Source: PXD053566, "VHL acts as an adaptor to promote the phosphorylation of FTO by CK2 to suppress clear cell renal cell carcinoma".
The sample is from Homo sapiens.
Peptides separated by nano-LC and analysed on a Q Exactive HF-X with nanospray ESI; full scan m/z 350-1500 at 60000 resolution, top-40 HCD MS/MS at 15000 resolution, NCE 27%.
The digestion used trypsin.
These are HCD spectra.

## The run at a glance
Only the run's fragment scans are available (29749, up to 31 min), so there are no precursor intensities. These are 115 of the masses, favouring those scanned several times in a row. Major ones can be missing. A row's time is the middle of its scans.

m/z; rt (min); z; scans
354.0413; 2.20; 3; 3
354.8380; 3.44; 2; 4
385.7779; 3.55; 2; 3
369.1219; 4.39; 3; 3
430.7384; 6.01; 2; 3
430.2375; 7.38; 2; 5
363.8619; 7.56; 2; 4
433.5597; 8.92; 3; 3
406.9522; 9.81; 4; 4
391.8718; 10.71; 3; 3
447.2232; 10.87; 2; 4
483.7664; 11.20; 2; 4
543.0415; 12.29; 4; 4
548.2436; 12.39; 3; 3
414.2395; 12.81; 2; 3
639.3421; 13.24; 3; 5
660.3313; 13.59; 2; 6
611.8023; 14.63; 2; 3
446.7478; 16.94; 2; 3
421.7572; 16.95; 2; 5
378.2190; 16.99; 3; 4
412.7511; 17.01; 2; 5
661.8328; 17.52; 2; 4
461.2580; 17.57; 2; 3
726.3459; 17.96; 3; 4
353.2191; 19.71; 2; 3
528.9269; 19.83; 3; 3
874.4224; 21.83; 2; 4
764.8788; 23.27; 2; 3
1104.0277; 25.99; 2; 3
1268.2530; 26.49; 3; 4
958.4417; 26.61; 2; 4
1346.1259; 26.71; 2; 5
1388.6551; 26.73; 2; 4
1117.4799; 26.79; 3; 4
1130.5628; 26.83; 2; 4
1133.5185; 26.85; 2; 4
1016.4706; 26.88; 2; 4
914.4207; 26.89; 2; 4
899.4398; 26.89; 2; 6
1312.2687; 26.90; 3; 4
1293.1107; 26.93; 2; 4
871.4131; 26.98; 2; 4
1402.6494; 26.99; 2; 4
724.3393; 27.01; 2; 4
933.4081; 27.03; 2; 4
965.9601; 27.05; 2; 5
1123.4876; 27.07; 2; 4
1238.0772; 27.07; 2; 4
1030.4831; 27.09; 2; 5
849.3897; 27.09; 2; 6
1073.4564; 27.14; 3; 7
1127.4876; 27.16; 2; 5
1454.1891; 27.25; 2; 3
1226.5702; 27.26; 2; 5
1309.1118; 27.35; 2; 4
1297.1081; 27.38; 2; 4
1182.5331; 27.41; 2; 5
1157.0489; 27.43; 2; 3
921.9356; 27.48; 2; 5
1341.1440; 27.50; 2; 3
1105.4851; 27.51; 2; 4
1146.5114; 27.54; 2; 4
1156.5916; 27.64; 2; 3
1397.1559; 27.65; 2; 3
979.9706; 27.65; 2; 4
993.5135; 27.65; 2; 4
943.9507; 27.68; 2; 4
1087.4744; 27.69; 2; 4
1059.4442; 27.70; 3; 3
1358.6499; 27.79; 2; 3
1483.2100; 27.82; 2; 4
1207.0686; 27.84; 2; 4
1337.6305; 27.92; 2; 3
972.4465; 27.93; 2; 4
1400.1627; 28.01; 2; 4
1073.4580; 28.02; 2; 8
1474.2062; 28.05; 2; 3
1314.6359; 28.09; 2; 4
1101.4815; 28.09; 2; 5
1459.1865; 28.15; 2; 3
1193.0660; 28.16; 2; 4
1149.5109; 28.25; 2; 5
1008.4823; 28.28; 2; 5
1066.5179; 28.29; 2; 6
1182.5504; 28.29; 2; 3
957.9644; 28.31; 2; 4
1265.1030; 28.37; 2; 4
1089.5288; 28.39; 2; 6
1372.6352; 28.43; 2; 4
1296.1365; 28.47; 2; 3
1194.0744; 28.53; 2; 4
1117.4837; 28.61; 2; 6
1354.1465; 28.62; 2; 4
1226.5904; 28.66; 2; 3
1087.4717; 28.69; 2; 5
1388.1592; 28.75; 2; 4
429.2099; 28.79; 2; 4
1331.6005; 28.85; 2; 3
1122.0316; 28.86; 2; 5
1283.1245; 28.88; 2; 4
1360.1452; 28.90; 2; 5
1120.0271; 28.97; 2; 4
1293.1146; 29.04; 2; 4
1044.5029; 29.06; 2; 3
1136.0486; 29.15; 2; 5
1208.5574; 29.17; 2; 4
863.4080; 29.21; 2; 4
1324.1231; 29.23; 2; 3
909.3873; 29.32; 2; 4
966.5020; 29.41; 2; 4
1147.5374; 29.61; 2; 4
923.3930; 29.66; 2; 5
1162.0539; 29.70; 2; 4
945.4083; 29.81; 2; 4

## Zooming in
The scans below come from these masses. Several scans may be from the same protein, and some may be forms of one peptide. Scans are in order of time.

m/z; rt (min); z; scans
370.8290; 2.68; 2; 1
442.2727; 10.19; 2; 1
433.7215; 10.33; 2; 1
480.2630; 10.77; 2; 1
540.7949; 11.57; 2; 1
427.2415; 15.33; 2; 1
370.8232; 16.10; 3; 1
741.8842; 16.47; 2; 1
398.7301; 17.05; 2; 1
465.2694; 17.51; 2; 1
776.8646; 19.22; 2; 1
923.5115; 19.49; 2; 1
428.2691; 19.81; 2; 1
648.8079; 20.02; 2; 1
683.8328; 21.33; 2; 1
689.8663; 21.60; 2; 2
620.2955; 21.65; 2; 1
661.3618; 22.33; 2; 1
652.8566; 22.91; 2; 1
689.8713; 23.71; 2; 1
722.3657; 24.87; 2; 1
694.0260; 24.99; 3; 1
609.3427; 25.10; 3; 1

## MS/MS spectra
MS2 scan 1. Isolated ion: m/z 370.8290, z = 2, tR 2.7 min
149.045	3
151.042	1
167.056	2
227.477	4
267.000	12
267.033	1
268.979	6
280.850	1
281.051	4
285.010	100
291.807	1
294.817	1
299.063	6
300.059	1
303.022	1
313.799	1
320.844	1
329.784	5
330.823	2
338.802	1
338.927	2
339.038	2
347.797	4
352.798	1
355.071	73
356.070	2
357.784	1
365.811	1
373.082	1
Proposed peptide: none found

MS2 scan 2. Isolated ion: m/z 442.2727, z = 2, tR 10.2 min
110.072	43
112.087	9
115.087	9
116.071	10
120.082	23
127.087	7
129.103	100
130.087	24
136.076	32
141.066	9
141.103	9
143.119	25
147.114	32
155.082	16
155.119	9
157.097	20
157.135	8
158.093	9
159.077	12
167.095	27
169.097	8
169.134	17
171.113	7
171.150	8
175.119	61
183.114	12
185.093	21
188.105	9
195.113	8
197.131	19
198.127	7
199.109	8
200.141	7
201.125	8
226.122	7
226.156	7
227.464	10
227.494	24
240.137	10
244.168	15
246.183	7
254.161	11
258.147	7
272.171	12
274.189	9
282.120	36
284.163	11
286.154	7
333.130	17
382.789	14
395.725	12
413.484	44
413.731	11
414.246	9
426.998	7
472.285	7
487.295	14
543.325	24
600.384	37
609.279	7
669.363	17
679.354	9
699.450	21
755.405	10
Proposed peptide: SPVKTVPR (prob. 70%)
Protein: Protein TASOR 2 (TASOR2, Q5VWN6), if the peptide is right
Fragment annotation: R-NH3 immonium (112.087), a2+ (157.097), y1-NH3+ (158.093), y1+ (175.119), b2+ (185.093), y2-H2O+ (254.161), y2+ (272.171), b3+ (284.163), y4+ (472.285), y5+ (600.384), y6+ (699.450)

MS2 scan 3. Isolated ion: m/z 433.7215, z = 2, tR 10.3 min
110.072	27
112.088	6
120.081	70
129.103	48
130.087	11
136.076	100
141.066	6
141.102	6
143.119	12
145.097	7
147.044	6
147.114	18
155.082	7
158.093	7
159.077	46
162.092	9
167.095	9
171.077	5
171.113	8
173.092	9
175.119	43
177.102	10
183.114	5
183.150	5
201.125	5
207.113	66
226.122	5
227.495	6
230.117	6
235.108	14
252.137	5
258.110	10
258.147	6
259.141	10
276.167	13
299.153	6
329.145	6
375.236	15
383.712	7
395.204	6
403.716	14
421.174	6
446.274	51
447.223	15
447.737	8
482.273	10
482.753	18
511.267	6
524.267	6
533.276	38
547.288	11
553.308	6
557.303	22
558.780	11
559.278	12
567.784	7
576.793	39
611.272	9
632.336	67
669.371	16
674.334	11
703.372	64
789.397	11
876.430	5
Proposed peptide: YAE[Carbamidomethyl]AVTR (prob. 90%)
Protein: Phosphoglycerate kinase 1 (PGK1, P00558)
Fragment annotation: R-NH3 immonium (112.088), Y immonium (136.076), int. AV-CO (143.119), y1-NH3+ (158.093), int. AV (171.113), y1+ (175.119), int. VT-H2O (183.114), int. VT (201.125), a2+ (207.113), b2+ (235.108), int. AE[Carbamidomethyl] (258.110), y2-NH3+ (259.141), y2+ (276.167), int. AE[Carbamidomethyl]A (329.145), y3+ (375.236), b3+ (421.174), y4+ (446.274), y5+ (632.336), y6+ (703.372)

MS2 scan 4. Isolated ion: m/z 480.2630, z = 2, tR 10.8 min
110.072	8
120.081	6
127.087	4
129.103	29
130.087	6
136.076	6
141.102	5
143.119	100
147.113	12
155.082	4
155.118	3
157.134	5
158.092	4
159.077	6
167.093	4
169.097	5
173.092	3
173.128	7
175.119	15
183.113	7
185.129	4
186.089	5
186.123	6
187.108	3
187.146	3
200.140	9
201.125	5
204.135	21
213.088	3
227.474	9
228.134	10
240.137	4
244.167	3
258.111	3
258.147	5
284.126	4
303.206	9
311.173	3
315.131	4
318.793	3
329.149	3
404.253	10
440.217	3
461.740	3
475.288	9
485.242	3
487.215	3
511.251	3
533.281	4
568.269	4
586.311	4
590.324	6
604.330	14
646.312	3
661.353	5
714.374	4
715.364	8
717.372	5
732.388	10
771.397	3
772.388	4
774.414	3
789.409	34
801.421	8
Proposed peptide: [Carbamidomethyl]-LGQEATVGK (prob. 85%)
Protein: ATP-citrate synthase (ACLY, P53396)
Fragment annotation: y1-H2O+ (129.103), y1-NH3+ (130.087), a1+ (143.119), y1+ (147.113), int. AT-H2O (155.082), int. GQ-CO (158.092), int. AT (173.092), int. TV-CO (173.128), int. TV-H2O (183.113), int. GQ (186.089), y2-H2O+ (186.123), y2-NH3+ (187.108), a2+ (200.140), int. TV (201.125), y2+ (204.135), b2+ (228.134), int. QE (258.111), int. TVG (258.147), y3+ (303.206), int. GQE (315.131), int. QEA (329.149), y4+ (404.253), y5+ (475.288), b4+ (485.242), y6-H2O+ (586.311), y6+ (604.330), y7-H2O+ (714.374), y7-NH3+ (715.364), y7+ (732.388), y8-H2O+ (771.397), y8-NH3+ (772.388), y8+ (789.409)

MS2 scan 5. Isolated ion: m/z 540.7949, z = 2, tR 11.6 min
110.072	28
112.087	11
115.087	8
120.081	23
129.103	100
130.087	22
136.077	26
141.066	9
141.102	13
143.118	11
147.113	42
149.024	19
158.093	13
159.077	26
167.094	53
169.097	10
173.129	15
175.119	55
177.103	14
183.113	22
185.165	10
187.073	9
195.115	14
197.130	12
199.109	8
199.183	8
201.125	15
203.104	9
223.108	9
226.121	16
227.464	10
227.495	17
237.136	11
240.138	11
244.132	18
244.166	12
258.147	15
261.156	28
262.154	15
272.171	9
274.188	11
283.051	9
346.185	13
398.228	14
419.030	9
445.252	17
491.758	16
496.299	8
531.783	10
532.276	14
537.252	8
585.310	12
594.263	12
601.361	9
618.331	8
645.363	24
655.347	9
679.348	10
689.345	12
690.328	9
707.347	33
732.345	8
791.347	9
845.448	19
Proposed peptide: EGVH[Carbamidomethyl]GGLINK (prob. 75%)
Protein: Profilin-1 (PFN1, P07737), if the peptide is right
Fragment annotation: H immonium (110.072), y1-H2O+ (129.103), y1-NH3+ (130.087), y1+ (147.113), a2+ (159.077), b2+ (187.073), y2-NH3+ (244.132), a3+ (258.147), y2+ (261.156), y7++ (398.228), parent-NH3++ (532.276), b6+ (594.263), y6+ (601.361), a7+ (679.348), b7+ (707.347)

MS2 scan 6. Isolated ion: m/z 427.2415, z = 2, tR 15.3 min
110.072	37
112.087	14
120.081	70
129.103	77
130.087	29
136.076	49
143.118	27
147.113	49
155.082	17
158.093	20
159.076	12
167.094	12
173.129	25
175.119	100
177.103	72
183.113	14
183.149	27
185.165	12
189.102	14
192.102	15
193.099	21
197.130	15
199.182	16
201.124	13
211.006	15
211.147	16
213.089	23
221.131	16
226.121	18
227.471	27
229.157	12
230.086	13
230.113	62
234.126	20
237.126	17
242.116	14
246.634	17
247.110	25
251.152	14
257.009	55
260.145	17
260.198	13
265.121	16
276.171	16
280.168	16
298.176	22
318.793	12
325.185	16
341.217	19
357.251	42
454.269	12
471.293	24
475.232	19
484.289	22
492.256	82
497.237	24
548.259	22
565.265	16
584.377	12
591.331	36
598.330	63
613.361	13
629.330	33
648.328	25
Proposed peptide: [Carbamidomethyl]-DPLNPIK (prob. 30%) / D[Carbamidomethyl]PLNPIK (prob. 10%)
Too few site-determining ions to place the modification firmly.
Protein: Inorganic pyrophosphatase (PPA1, Q15181), if the peptide is right
Fragment annotation (best match): y1-H2O+ (129.103), y1-NH3+ (130.087), y1+ (147.113), a2+ (242.116), y2+ (260.198), y6++ (341.217), y3+ (357.251), y4-NH3+ (454.269), y4+ (471.293), b4+ (497.237), y5+ (584.377)

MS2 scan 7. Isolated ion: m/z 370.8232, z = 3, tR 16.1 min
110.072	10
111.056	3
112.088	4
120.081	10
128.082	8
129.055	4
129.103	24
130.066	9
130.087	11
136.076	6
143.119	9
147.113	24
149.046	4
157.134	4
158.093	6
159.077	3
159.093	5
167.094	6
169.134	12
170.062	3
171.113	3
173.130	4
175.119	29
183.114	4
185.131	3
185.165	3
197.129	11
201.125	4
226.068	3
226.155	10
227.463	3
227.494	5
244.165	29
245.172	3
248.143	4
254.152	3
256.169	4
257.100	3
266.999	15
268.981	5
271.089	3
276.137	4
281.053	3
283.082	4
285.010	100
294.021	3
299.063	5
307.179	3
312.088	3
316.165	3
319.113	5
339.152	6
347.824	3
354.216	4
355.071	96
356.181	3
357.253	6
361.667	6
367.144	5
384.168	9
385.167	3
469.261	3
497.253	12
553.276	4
Proposed peptide: unassigned

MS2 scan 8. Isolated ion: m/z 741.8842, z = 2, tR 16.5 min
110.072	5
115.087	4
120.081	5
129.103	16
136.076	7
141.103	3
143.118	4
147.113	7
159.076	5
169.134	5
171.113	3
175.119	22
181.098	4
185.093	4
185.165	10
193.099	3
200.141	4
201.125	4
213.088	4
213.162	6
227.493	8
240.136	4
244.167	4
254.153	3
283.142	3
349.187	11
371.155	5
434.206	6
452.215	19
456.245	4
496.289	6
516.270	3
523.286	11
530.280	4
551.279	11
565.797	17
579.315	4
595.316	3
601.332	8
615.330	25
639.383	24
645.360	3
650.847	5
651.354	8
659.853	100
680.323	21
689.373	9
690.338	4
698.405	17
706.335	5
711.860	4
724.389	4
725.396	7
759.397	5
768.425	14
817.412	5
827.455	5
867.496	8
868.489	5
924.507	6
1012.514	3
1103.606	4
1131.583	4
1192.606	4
Proposed peptide: no reliable match

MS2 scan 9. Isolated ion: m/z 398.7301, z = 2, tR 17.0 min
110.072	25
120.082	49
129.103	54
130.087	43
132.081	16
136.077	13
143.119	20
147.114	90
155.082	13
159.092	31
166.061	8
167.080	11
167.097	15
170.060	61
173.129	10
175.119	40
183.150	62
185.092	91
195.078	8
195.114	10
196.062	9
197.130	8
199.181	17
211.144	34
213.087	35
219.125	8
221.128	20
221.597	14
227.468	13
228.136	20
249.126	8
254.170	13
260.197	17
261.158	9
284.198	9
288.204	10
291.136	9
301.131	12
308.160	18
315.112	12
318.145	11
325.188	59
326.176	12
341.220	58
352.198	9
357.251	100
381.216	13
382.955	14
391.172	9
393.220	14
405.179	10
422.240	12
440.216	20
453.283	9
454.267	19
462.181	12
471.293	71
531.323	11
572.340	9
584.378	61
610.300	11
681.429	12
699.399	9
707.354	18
Proposed peptide: DPLNPIK (prob. 99%)
Protein: Inorganic pyrophosphatase (PPA1, Q15181)
Fragment annotation: y1-H2O+ (129.103), y1-NH3+ (130.087), y1+ (147.114), int. PL-CO (183.150), a2+ (185.092), b2-H2O+ (195.078), int. PL (211.144), b2+ (213.087), int. LN (228.136), y2+ (260.197), b3-H2O+ (308.160), int. PLN (325.188), b3+ (326.176), y6++ (341.220), y3+ (357.251), int. PLNP (422.240), b4+ (440.216), y4-H2O+ (453.283), y4-NH3+ (454.267), y4+ (471.293), y5+ (584.378), y6+ (681.429)

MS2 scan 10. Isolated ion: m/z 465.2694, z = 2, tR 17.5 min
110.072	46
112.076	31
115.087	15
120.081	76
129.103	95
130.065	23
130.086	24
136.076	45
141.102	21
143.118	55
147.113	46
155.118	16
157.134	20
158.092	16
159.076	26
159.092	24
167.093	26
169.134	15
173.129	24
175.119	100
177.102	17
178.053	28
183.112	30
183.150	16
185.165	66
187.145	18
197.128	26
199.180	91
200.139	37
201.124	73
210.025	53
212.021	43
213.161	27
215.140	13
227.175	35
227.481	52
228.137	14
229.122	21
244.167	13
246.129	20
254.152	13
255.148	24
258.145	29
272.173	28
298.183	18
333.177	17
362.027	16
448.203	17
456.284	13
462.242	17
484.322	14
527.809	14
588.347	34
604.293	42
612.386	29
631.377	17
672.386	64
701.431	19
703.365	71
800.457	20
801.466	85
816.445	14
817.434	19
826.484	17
Proposed peptide: LLVGVDE[Carbamidomethyl]K (prob. 40%) / LLVGVD[Carbamidomethyl]EK (prob. 30%)
Too few site-determining ions to place the modification firmly.
Protein: ATP-citrate synthase (ACLY, P53396), if the peptide is right
Fragment annotation (best match): y1-H2O+ (129.103), y1-NH3+ (130.086), y1+ (147.113), a2+ (199.180), b2+ (227.175), y2+ (333.177), y3+ (448.203), y5+ (604.293), y6+ (703.365), y7+ (816.445)

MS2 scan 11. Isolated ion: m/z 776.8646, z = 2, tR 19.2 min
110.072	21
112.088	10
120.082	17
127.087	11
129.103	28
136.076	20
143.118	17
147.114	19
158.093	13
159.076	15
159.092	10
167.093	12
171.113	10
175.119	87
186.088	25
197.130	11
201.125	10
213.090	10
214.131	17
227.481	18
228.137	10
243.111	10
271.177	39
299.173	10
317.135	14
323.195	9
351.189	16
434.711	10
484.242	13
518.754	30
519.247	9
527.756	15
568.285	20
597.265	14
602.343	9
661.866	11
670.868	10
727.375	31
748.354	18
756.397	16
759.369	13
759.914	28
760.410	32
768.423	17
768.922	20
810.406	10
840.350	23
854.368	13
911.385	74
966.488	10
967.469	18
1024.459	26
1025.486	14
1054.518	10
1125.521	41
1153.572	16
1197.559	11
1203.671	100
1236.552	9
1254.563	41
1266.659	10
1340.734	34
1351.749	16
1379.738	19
Proposed peptide: AGGIETIANEYSD[Carbamidomethyl]R (prob. 70%)
Protein: Heat shock 70 kDa protein 4 (HSPA4, P34932), if the peptide is right
Fragment annotation: R-NH3 immonium (112.088), Y immonium (136.076), a3+ (158.093), y1+ (175.119), b3+ (186.088), int. GGI (228.137), a4+ (271.177), b4+ (299.173), y4+ (597.265), b9-NH3+ (810.406), y6+ (840.350), y7+ (911.385), y9+ (1125.521), y10-H2O+ (1236.552), y10+ (1254.563)

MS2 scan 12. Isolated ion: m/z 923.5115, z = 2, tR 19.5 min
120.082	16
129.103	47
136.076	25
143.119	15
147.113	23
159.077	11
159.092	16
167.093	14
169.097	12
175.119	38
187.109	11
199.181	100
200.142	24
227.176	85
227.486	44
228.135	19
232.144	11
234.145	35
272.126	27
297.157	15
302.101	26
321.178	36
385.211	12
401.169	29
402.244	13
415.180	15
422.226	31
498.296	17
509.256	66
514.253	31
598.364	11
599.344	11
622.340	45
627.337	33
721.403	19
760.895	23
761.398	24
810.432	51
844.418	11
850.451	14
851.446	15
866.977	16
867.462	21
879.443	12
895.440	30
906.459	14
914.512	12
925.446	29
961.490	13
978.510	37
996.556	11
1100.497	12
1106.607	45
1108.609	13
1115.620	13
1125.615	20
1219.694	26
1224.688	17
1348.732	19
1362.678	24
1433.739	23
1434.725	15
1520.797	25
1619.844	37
Proposed peptide: IIVD[Carbamidomethyl]ELKQEVISTSSK (prob. 90%)
Protein: Small ribosomal subunit protein RACK1 (RACK1, P63244)
Fragment annotation: y1-H2O+ (129.103), y1+ (147.113), a2+ (199.181), b2+ (227.176), y2+ (234.145), int. VD[Carbamidomethyl] (272.126), int. D[Carbamidomethyl]E (302.101), y3+ (321.178), int. IVD[Carbamidomethyl] (385.211), int. VD[Carbamidomethyl]E (401.169), int. D[Carbamidomethyl]EL (415.180), y4+ (422.226), b4+ (498.296), y5+ (509.256), int. IVD[Carbamidomethyl]E (514.253), a5+ (599.344), y6+ (622.340), b5+ (627.337), y7+ (721.403), y13++ (760.895), y13++ isotope (761.398), y14++ (810.432), y8+ (850.451), y15++ (866.977), parent-H2O++ (914.512), y9-NH3+ (961.490), y9+ (978.510), y10+ (1106.607), b9+ (1125.615), y11+ (1219.694), b10+ (1224.688), y12+ (1348.732), y13+ (1520.797), y14+ (1619.844)

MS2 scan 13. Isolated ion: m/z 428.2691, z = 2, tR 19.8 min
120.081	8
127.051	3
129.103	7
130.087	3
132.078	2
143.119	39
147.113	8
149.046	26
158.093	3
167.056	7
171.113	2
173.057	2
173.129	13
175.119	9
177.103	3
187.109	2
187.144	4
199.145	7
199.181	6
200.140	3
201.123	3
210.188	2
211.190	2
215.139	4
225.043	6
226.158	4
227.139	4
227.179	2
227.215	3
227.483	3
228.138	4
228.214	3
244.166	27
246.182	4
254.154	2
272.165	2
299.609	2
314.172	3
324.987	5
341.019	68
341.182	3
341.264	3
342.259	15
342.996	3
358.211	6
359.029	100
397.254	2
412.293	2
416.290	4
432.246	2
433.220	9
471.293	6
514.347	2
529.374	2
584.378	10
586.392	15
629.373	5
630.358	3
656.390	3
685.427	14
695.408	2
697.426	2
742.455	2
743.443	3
Proposed peptide: [Carbamidomethyl]-LTLLNPK (prob. 90%)
Protein: ATP-citrate synthase (ACLY, P53396)
Fragment annotation: y1-H2O+ (129.103), y1-NH3+ (130.087), a1+ (143.119), y1+ (147.113), b1+ (171.113), y2-NH3+ (227.139), y2+ (244.166), b2-H2O+ (254.154), b2+ (272.165), y3-NH3+ (341.182), y3+ (358.211), y4+ (471.293), y5+ (584.378), y6+ (685.427)

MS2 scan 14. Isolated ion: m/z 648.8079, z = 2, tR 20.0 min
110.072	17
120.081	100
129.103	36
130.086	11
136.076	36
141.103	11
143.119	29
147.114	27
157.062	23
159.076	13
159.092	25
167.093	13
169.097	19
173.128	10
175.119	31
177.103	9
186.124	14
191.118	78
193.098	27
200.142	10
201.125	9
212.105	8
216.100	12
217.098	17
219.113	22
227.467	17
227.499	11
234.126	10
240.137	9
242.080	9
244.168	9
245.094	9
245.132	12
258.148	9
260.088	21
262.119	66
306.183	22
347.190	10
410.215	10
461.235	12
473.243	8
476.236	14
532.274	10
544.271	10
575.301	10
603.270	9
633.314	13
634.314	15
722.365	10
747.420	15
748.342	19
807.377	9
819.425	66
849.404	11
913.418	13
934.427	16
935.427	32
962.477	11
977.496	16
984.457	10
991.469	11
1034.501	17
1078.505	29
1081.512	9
Proposed peptide: AFSD[Carbamidomethyl]PFVEAEK (prob. 90%)
Protein: Heat shock 70 kDa protein 4 (HSPA4, P34932)
Fragment annotation: F immonium (120.081), y1-H2O+ (129.103), y1-NH3+ (130.086), y1+ (147.114), a2+ (191.118), b2+ (219.113), y2-H2O+ (258.148), y3+ (347.190), y7++ (410.215), y4+ (476.236), y5+ (575.301), y6+ (722.365), y7+ (819.425), y8+ (991.469), y9+ (1078.505)

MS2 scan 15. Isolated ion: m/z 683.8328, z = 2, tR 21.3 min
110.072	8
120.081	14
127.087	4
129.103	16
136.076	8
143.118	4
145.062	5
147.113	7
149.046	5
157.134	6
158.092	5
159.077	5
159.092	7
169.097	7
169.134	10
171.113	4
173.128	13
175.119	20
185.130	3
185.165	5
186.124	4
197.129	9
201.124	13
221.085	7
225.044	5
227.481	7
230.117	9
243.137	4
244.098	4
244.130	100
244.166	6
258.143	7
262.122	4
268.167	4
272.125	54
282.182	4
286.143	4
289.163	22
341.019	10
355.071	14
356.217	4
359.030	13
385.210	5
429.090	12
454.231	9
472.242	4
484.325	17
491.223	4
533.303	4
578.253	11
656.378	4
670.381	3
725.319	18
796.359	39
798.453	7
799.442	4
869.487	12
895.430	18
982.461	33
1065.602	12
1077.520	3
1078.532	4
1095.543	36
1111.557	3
Proposed peptide: D[Carbamidomethyl]VLSVAFSSDNR (prob. 60%) / [Carbamidomethyl]-DVLSVAFSSDNR (prob. 15%)
Too few site-determining ions to place the modification firmly.
Protein: Small ribosomal subunit protein RACK1 (RACK1, P63244), if the peptide is right
Fragment annotation (best match): F immonium (120.081), int. VA-CO (143.118), a1+ (145.062), y1-NH3+ (158.092), int. VA (171.113), int. LS-CO (173.128), y1+ (175.119), int. LS (201.124), a2+ (244.130), b2+ (272.125), y2+ (289.163), b3+ (385.210), b4-H2O+ (454.231), b4+ (472.242), y4+ (491.223), y5+ (578.253), y6+ (725.319), y7+ (796.359), y8+ (895.430), y9+ (982.461), y10+ (1095.543)

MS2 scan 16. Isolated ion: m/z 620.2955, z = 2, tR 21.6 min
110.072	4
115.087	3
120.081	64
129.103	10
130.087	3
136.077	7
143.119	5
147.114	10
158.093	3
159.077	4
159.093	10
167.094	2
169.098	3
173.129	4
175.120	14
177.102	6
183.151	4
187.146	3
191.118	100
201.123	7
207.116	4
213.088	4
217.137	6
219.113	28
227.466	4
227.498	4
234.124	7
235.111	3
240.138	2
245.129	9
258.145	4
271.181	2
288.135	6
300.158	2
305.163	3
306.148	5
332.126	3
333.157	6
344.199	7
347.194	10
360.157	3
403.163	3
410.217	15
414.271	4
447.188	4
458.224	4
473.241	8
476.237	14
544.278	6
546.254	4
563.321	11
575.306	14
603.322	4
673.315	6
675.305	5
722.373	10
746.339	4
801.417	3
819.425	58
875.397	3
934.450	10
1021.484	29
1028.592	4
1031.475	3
Compared with scan 14, this peptide measures about 57.02 Da lighter. Shared peaks include scan 14's b2+, y1+, y3+, y4+, y5+, y6+, y7+ and y7++. Moved by the same mass: scan 14's y8+ to 934.450, y9+ to 1021.484.
Proposed peptide: AFSDPFVEAEK (prob. 99%)
Protein: Heat shock 70 kDa protein 4 (HSPA4, P34932)
Fragment annotation: F immonium (120.081), y1-H2O+ (129.103), y1-NH3+ (130.087), y1+ (147.114), a2+ (191.118), int. DP (213.088), b2+ (219.113), int. PF (245.129), y2-H2O+ (258.145), b3-H2O+ (288.135), int. VEA (300.158), b3+ (306.148), int. PFV (344.199), y3+ (347.194), int. DPF (360.157), b4-H2O+ (403.163), y7++ (410.217), int. FSDP (447.188), y4-H2O+ (458.224), int. PFVE (473.241), y4+ (476.237), int. PFVEA (544.278), y5+ (575.306), y6+ (722.373), y7-H2O+ (801.417), y7+ (819.425), b8-H2O+ (875.397), y8+ (934.450), y9+ (1021.484)

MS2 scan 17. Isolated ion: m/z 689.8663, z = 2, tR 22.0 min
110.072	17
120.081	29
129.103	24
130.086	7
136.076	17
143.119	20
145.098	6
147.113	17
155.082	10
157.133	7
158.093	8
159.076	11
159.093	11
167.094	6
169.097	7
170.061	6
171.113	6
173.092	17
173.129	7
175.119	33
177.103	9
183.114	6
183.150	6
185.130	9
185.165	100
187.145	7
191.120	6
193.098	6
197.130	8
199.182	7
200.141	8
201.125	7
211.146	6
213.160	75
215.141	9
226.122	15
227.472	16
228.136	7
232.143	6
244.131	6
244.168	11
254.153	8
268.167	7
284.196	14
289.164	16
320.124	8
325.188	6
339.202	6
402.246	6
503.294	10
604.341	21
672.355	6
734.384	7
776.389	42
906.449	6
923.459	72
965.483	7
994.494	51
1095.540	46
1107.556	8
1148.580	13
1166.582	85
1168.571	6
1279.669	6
Proposed peptide: VLATAFD[Carbamidomethyl]TTLGGR (prob. 90%)
Protein: Heat shock 70 kDa protein 4 (HSPA4, P34932)
Fragment annotation: F immonium (120.081), int. LG-CO (143.119), int. AT-CO (145.098), int. AT-H2O (155.082), int. LA-CO (157.133), y1-NH3+ (158.093), int. LG (171.113), int. AT (173.092), y1+ (175.119), int. LA (185.130), a2+ (185.165), b2+ (213.160), int. LGG (228.136), y2+ (232.143), int. ATA (244.131), b3+ (284.196), y3+ (289.164), int. FD[Carbamidomethyl] (320.124), y4+ (402.246), y5+ (503.294), y6+ (604.341), y7+ (776.389), y8+ (923.459), y9+ (994.494), y10+ (1095.540), y11-H2O+ (1148.580), y11+ (1166.582), y12+ (1279.669)

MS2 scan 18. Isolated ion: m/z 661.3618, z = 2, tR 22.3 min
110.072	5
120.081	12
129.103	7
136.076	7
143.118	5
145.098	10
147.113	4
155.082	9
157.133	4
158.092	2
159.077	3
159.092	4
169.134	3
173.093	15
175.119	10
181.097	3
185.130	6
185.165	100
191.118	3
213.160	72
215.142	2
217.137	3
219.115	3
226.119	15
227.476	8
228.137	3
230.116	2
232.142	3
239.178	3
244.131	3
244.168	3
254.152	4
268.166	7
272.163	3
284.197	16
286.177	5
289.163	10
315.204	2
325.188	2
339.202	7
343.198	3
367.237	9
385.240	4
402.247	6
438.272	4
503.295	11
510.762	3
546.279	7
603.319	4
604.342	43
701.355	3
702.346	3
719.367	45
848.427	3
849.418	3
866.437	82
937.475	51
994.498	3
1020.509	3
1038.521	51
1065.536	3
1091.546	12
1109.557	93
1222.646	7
Relative to scan 17, this peptide measures about 57.01 Da lighter. The peaks in common include scan 17's b2+, b3+, y1+, y2+, y3+, y4+, y5+ and y6+. Moved by the same mass: scan 17's y7+ to 719.367, y8+ to 866.437, y9+ to 937.475, y10+ to 1038.521, y11+ to 1109.557.
Proposed peptide: VLATAFDTTLGGR (prob. 99%)
Protein: Heat shock 70 kDa protein 4 (HSPA4, P34932)
Fragment annotation: F immonium (120.081), int. AT-CO (145.098), int. AT-H2O (155.082), int. LA-CO (157.133), y1-NH3+ (158.092), int. AT (173.093), y1+ (175.119), int. LA (185.130), a2+ (185.165), int. AF-CO (191.118), b2+ (213.160), int. AF (219.115), int. ATA-H2O (226.119), int. LGG (228.137), y2+ (232.142), int. ATA (244.131), int. TLG-H2O (254.152), int. LAT-H2O (268.166), int. TLG (272.163), b3+ (284.197), int. LAT (286.177), y3+ (289.163), b4-H2O+ (367.237), y4+ (402.247), b5-H2O+ (438.272), y5+ (503.295), y10-H2O++ (510.762), y11-H2O++ (546.279), y12-NH3++ (603.319), y6+ (604.342), y7-H2O+ (701.355), y7-NH3+ (702.346), y7+ (719.367), y8-H2O+ (848.427), y8-NH3+ (849.418), y8+ (866.437), y9+ (937.475), y10-H2O+ (1020.509), y10+ (1038.521), y11-H2O+ (1091.546), y11+ (1109.557), y12+ (1222.646)

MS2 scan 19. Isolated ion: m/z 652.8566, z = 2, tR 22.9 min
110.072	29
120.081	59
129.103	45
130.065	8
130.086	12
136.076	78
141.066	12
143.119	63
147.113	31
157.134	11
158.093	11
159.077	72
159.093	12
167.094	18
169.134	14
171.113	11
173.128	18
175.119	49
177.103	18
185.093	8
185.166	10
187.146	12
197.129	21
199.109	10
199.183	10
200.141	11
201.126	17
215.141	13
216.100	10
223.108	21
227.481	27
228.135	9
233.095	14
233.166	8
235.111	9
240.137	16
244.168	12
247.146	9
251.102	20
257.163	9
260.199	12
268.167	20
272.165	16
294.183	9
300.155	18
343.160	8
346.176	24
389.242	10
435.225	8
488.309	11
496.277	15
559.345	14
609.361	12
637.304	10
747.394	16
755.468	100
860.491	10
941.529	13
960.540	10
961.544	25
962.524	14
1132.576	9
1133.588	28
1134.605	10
Proposed peptide: YSLE[Carbamidomethyl]PVAVELK (prob. 90%)
Protein: Phosphoglycerate kinase 1 (PGK1, P00558)
Fragment annotation: y1-H2O+ (129.103), y1-NH3+ (130.086), Y immonium (136.076), y1+ (147.113), a2+ (223.108), b2-H2O+ (233.095), b2+ (251.102), y2+ (260.199), int. PVA (268.167), int. AVE (300.155), b3-H2O+ (346.176), y3+ (389.242), y4+ (488.309), int. LE[Carbamidomethyl]PV (496.277), y5+ (559.345), int. PVAVEL (609.361), y7+ (755.468), y8+ (941.529)

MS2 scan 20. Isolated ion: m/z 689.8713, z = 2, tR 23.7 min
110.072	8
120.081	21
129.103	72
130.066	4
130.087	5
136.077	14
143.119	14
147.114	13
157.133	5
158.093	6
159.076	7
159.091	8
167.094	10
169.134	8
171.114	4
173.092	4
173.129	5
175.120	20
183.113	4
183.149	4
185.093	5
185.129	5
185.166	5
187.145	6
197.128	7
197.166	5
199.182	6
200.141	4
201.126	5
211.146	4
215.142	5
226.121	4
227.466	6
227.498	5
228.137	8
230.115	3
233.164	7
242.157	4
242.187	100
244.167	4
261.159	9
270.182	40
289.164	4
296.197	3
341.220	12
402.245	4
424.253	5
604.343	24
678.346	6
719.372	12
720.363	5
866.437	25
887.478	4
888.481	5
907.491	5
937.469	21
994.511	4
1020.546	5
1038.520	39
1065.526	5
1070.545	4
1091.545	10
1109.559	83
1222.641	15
The same precursor as scan 17, but 2 min later. A modification may sit on another residue here, which would move the fragments between the two sites. The peaks in common include scan 17's y1+, y3+, y4+ and y6+.
Proposed peptide: [Carbamidomethyl]-VLATAFDTTLGGR (prob. 75%)
Protein: Heat shock 70 kDa protein 4 (HSPA4, P34932), if the peptide is right
Fragment annotation: F immonium (120.081), a1+ (129.103), int. LG-CO (143.119), int. LA-CO (157.133), y1-NH3+ (158.093), int. LG (171.114), int. AT (173.092), y1+ (175.120), int. LA (185.129), int. LGG (228.137), a2+ (242.187), b2+ (270.182), y3+ (289.164), b3+ (341.220), y4+ (402.245), b4-H2O+ (424.253), y6+ (604.343), y7+ (719.372), y8+ (866.437), y9+ (937.469), y10+ (1038.520), y11-H2O+ (1091.545), y11+ (1109.559), y12+ (1222.641)

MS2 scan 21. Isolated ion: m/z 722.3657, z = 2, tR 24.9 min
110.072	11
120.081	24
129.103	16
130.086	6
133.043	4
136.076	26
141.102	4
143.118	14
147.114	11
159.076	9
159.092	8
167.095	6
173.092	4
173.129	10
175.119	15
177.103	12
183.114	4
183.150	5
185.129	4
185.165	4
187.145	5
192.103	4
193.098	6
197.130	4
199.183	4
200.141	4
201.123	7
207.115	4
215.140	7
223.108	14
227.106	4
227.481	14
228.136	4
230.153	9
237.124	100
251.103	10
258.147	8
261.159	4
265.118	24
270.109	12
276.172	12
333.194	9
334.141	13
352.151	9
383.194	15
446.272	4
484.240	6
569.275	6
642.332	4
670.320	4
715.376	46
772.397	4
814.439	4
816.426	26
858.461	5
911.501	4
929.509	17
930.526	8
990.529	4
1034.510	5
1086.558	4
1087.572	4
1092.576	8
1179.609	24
Proposed peptide: TYSYLTPD[Carbamidomethyl]LWK (prob. 75%)
Protein: Small ribosomal subunit protein uS5 (RPS2, P15880), if the peptide is right
Fragment annotation: y1-H2O+ (129.103), y1-NH3+ (130.086), Y immonium (136.076), y1+ (147.114), W immonium (159.092), int. LT-CO (187.145), int. LT-H2O (197.130), int. LT (215.140), int. YS-CO (223.108), a2+ (237.124), int. YS (251.103), b2+ (265.118), int. PD[Carbamidomethyl] (270.109), y2+ (333.194), b3-H2O+ (334.141), b3+ (352.151), int. PD[Carbamidomethyl]L (383.194), y3+ (446.272), int. LTPD[Carbamidomethyl] (484.240), int. PD[Carbamidomethyl]LW (569.275), y5+ (715.376), y6+ (816.426), y7-H2O+ (911.501), y7+ (929.509), y8+ (1092.576), y9+ (1179.609)

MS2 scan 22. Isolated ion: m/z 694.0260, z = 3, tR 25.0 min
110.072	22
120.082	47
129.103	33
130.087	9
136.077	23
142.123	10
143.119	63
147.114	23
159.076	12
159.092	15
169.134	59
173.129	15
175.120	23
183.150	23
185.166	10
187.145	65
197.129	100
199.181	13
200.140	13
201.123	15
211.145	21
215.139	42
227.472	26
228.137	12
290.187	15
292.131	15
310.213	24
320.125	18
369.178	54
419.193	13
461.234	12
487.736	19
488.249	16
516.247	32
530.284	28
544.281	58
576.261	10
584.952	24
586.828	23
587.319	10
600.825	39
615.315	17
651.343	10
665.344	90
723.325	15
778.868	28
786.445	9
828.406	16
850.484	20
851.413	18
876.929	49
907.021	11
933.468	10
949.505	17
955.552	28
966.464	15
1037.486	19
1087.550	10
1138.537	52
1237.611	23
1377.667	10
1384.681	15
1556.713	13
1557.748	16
Proposed peptide: ITLPVD[Carbamidomethyl]FVTADKFDENAK (prob. 90%)
Protein: Phosphoglycerate kinase 1 (PGK1, P00558)
Fragment annotation: F immonium (120.082), y1-H2O+ (129.103), y1-NH3+ (130.087), y1+ (147.114), a2+ (187.145), b2-H2O+ (197.129), y2-H2O+ (200.140), y2-NH3+ (201.123), b2+ (215.139), b3-H2O+ (310.213), int. PVD[Carbamidomethyl] (369.178), int. VD[Carbamidomethyl]F (419.193), y4+ (461.234), int. PVD[Carbamidomethyl]F (516.247), y5+ (576.261), y15+++ (584.952), int. PVD[Carbamidomethyl]FV (615.315), y6+ (723.325), y13++ (778.868), y14++ (828.406), y7+ (851.413), y15++ (876.929), y16++ (933.468), y8+ (966.464), y9+ (1037.486), y10+ (1138.537), y11+ (1237.611), y12+ (1384.681), y13+ (1556.713)

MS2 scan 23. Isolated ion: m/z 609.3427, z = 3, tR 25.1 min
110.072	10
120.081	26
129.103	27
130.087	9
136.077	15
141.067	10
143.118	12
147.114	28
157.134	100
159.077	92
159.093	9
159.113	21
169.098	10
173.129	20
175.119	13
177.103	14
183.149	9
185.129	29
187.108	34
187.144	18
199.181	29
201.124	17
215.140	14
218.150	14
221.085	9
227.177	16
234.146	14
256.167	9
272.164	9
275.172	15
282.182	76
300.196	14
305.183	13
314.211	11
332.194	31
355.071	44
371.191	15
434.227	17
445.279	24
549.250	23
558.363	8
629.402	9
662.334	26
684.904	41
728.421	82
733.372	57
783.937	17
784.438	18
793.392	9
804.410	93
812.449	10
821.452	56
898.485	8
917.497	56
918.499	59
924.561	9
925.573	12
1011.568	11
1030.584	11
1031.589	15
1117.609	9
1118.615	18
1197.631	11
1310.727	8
Proposed peptide: ALE[Carbamidomethyl]SPERPFLAILGGAK (prob. 90%)
Protein: Phosphoglycerate kinase 1 (PGK1, P00558)
Fragment annotation: F immonium (120.081), y1-H2O+ (129.103), y1-NH3+ (130.087), y1+ (147.114), a2+ (157.134), b2+ (185.129), y2-NH3+ (201.124), y2+ (218.150), y3+ (275.172), y4+ (332.194), b3+ (371.191), y5+ (445.279), y6+ (558.363), y7+ (629.402), y13++ (684.904), y14++ (728.421), y15-H2O++ (812.449), y15++ (821.452), b10+ (1197.631)

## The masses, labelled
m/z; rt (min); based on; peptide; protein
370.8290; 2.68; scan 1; no label; -
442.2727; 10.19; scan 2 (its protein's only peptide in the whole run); SPVKTVPR (uncertain); TASOR2, if the peptide is right (rests on one peptide)
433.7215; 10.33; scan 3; YAE[Carbamidomethyl]AVTR; PGK1
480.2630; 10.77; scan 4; [Carbamidomethyl]-LGQEATVGK; ACLY
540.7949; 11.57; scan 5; EGVH[Carbamidomethyl]GGLINK (uncertain); PFN1, if the peptide is right
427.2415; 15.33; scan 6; [Carbamidomethyl]-DPLNPIK (only a guess); PPA1, if the peptide is right
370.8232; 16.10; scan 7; no label; -
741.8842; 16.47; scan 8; no label; -
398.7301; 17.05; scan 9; DPLNPIK; PPA1
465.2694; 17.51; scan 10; LLVGVDE[Carbamidomethyl]K (only a guess); ACLY, if the peptide is right
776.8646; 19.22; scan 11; AGGIETIANEYSD[Carbamidomethyl]R (uncertain); HSPA4, if the peptide is right
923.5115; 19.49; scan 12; IIVD[Carbamidomethyl]ELKQEVISTSSK; RACK1
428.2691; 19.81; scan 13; [Carbamidomethyl]-LTLLNPK; ACLY
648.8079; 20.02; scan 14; AFSD[Carbamidomethyl]PFVEAEK; HSPA4
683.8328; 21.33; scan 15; D[Carbamidomethyl]VLSVAFSSDNR (uncertain); RACK1, if the peptide is right
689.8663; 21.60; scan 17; VLATAFD[Carbamidomethyl]TTLGGR; HSPA4
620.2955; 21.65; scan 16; AFSDPFVEAEK; HSPA4
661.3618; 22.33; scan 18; VLATAFDTTLGGR; HSPA4
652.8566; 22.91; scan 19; YSLE[Carbamidomethyl]PVAVELK; PGK1
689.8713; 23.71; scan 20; [Carbamidomethyl]-VLATAFDTTLGGR (uncertain); HSPA4, if the peptide is right
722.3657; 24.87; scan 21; TYSYLTPD[Carbamidomethyl]LWK (uncertain); RPS2, if the peptide is right
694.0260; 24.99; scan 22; ITLPVD[Carbamidomethyl]FVTADKFDENAK; PGK1
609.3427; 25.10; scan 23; ALE[Carbamidomethyl]SPERPFLAILGGAK; PGK1

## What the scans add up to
- Scans 3, 19, 22 and 23: 4 peptides of Phosphoglycerate kinase 1 (PGK1, P00558). These scans cover residues 76-86, 200-216, 280-297 and 324-330 of its 417 residues.
- Scans 4 and 13: 2 peptides of ATP-citrate synthase (ACLY, P53396). These scans cover residues 89-97 and 266-272 of its 1101 residues. Scan 10 may belong here too.
- Scans 14, 16, 17 and 18: 2 peptides of Heat shock 70 kDa protein 4 (HSPA4, P34932). These scans cover residues 74-84 and 222-234 of its 840 residues. Scans 11 and 20 may belong here too.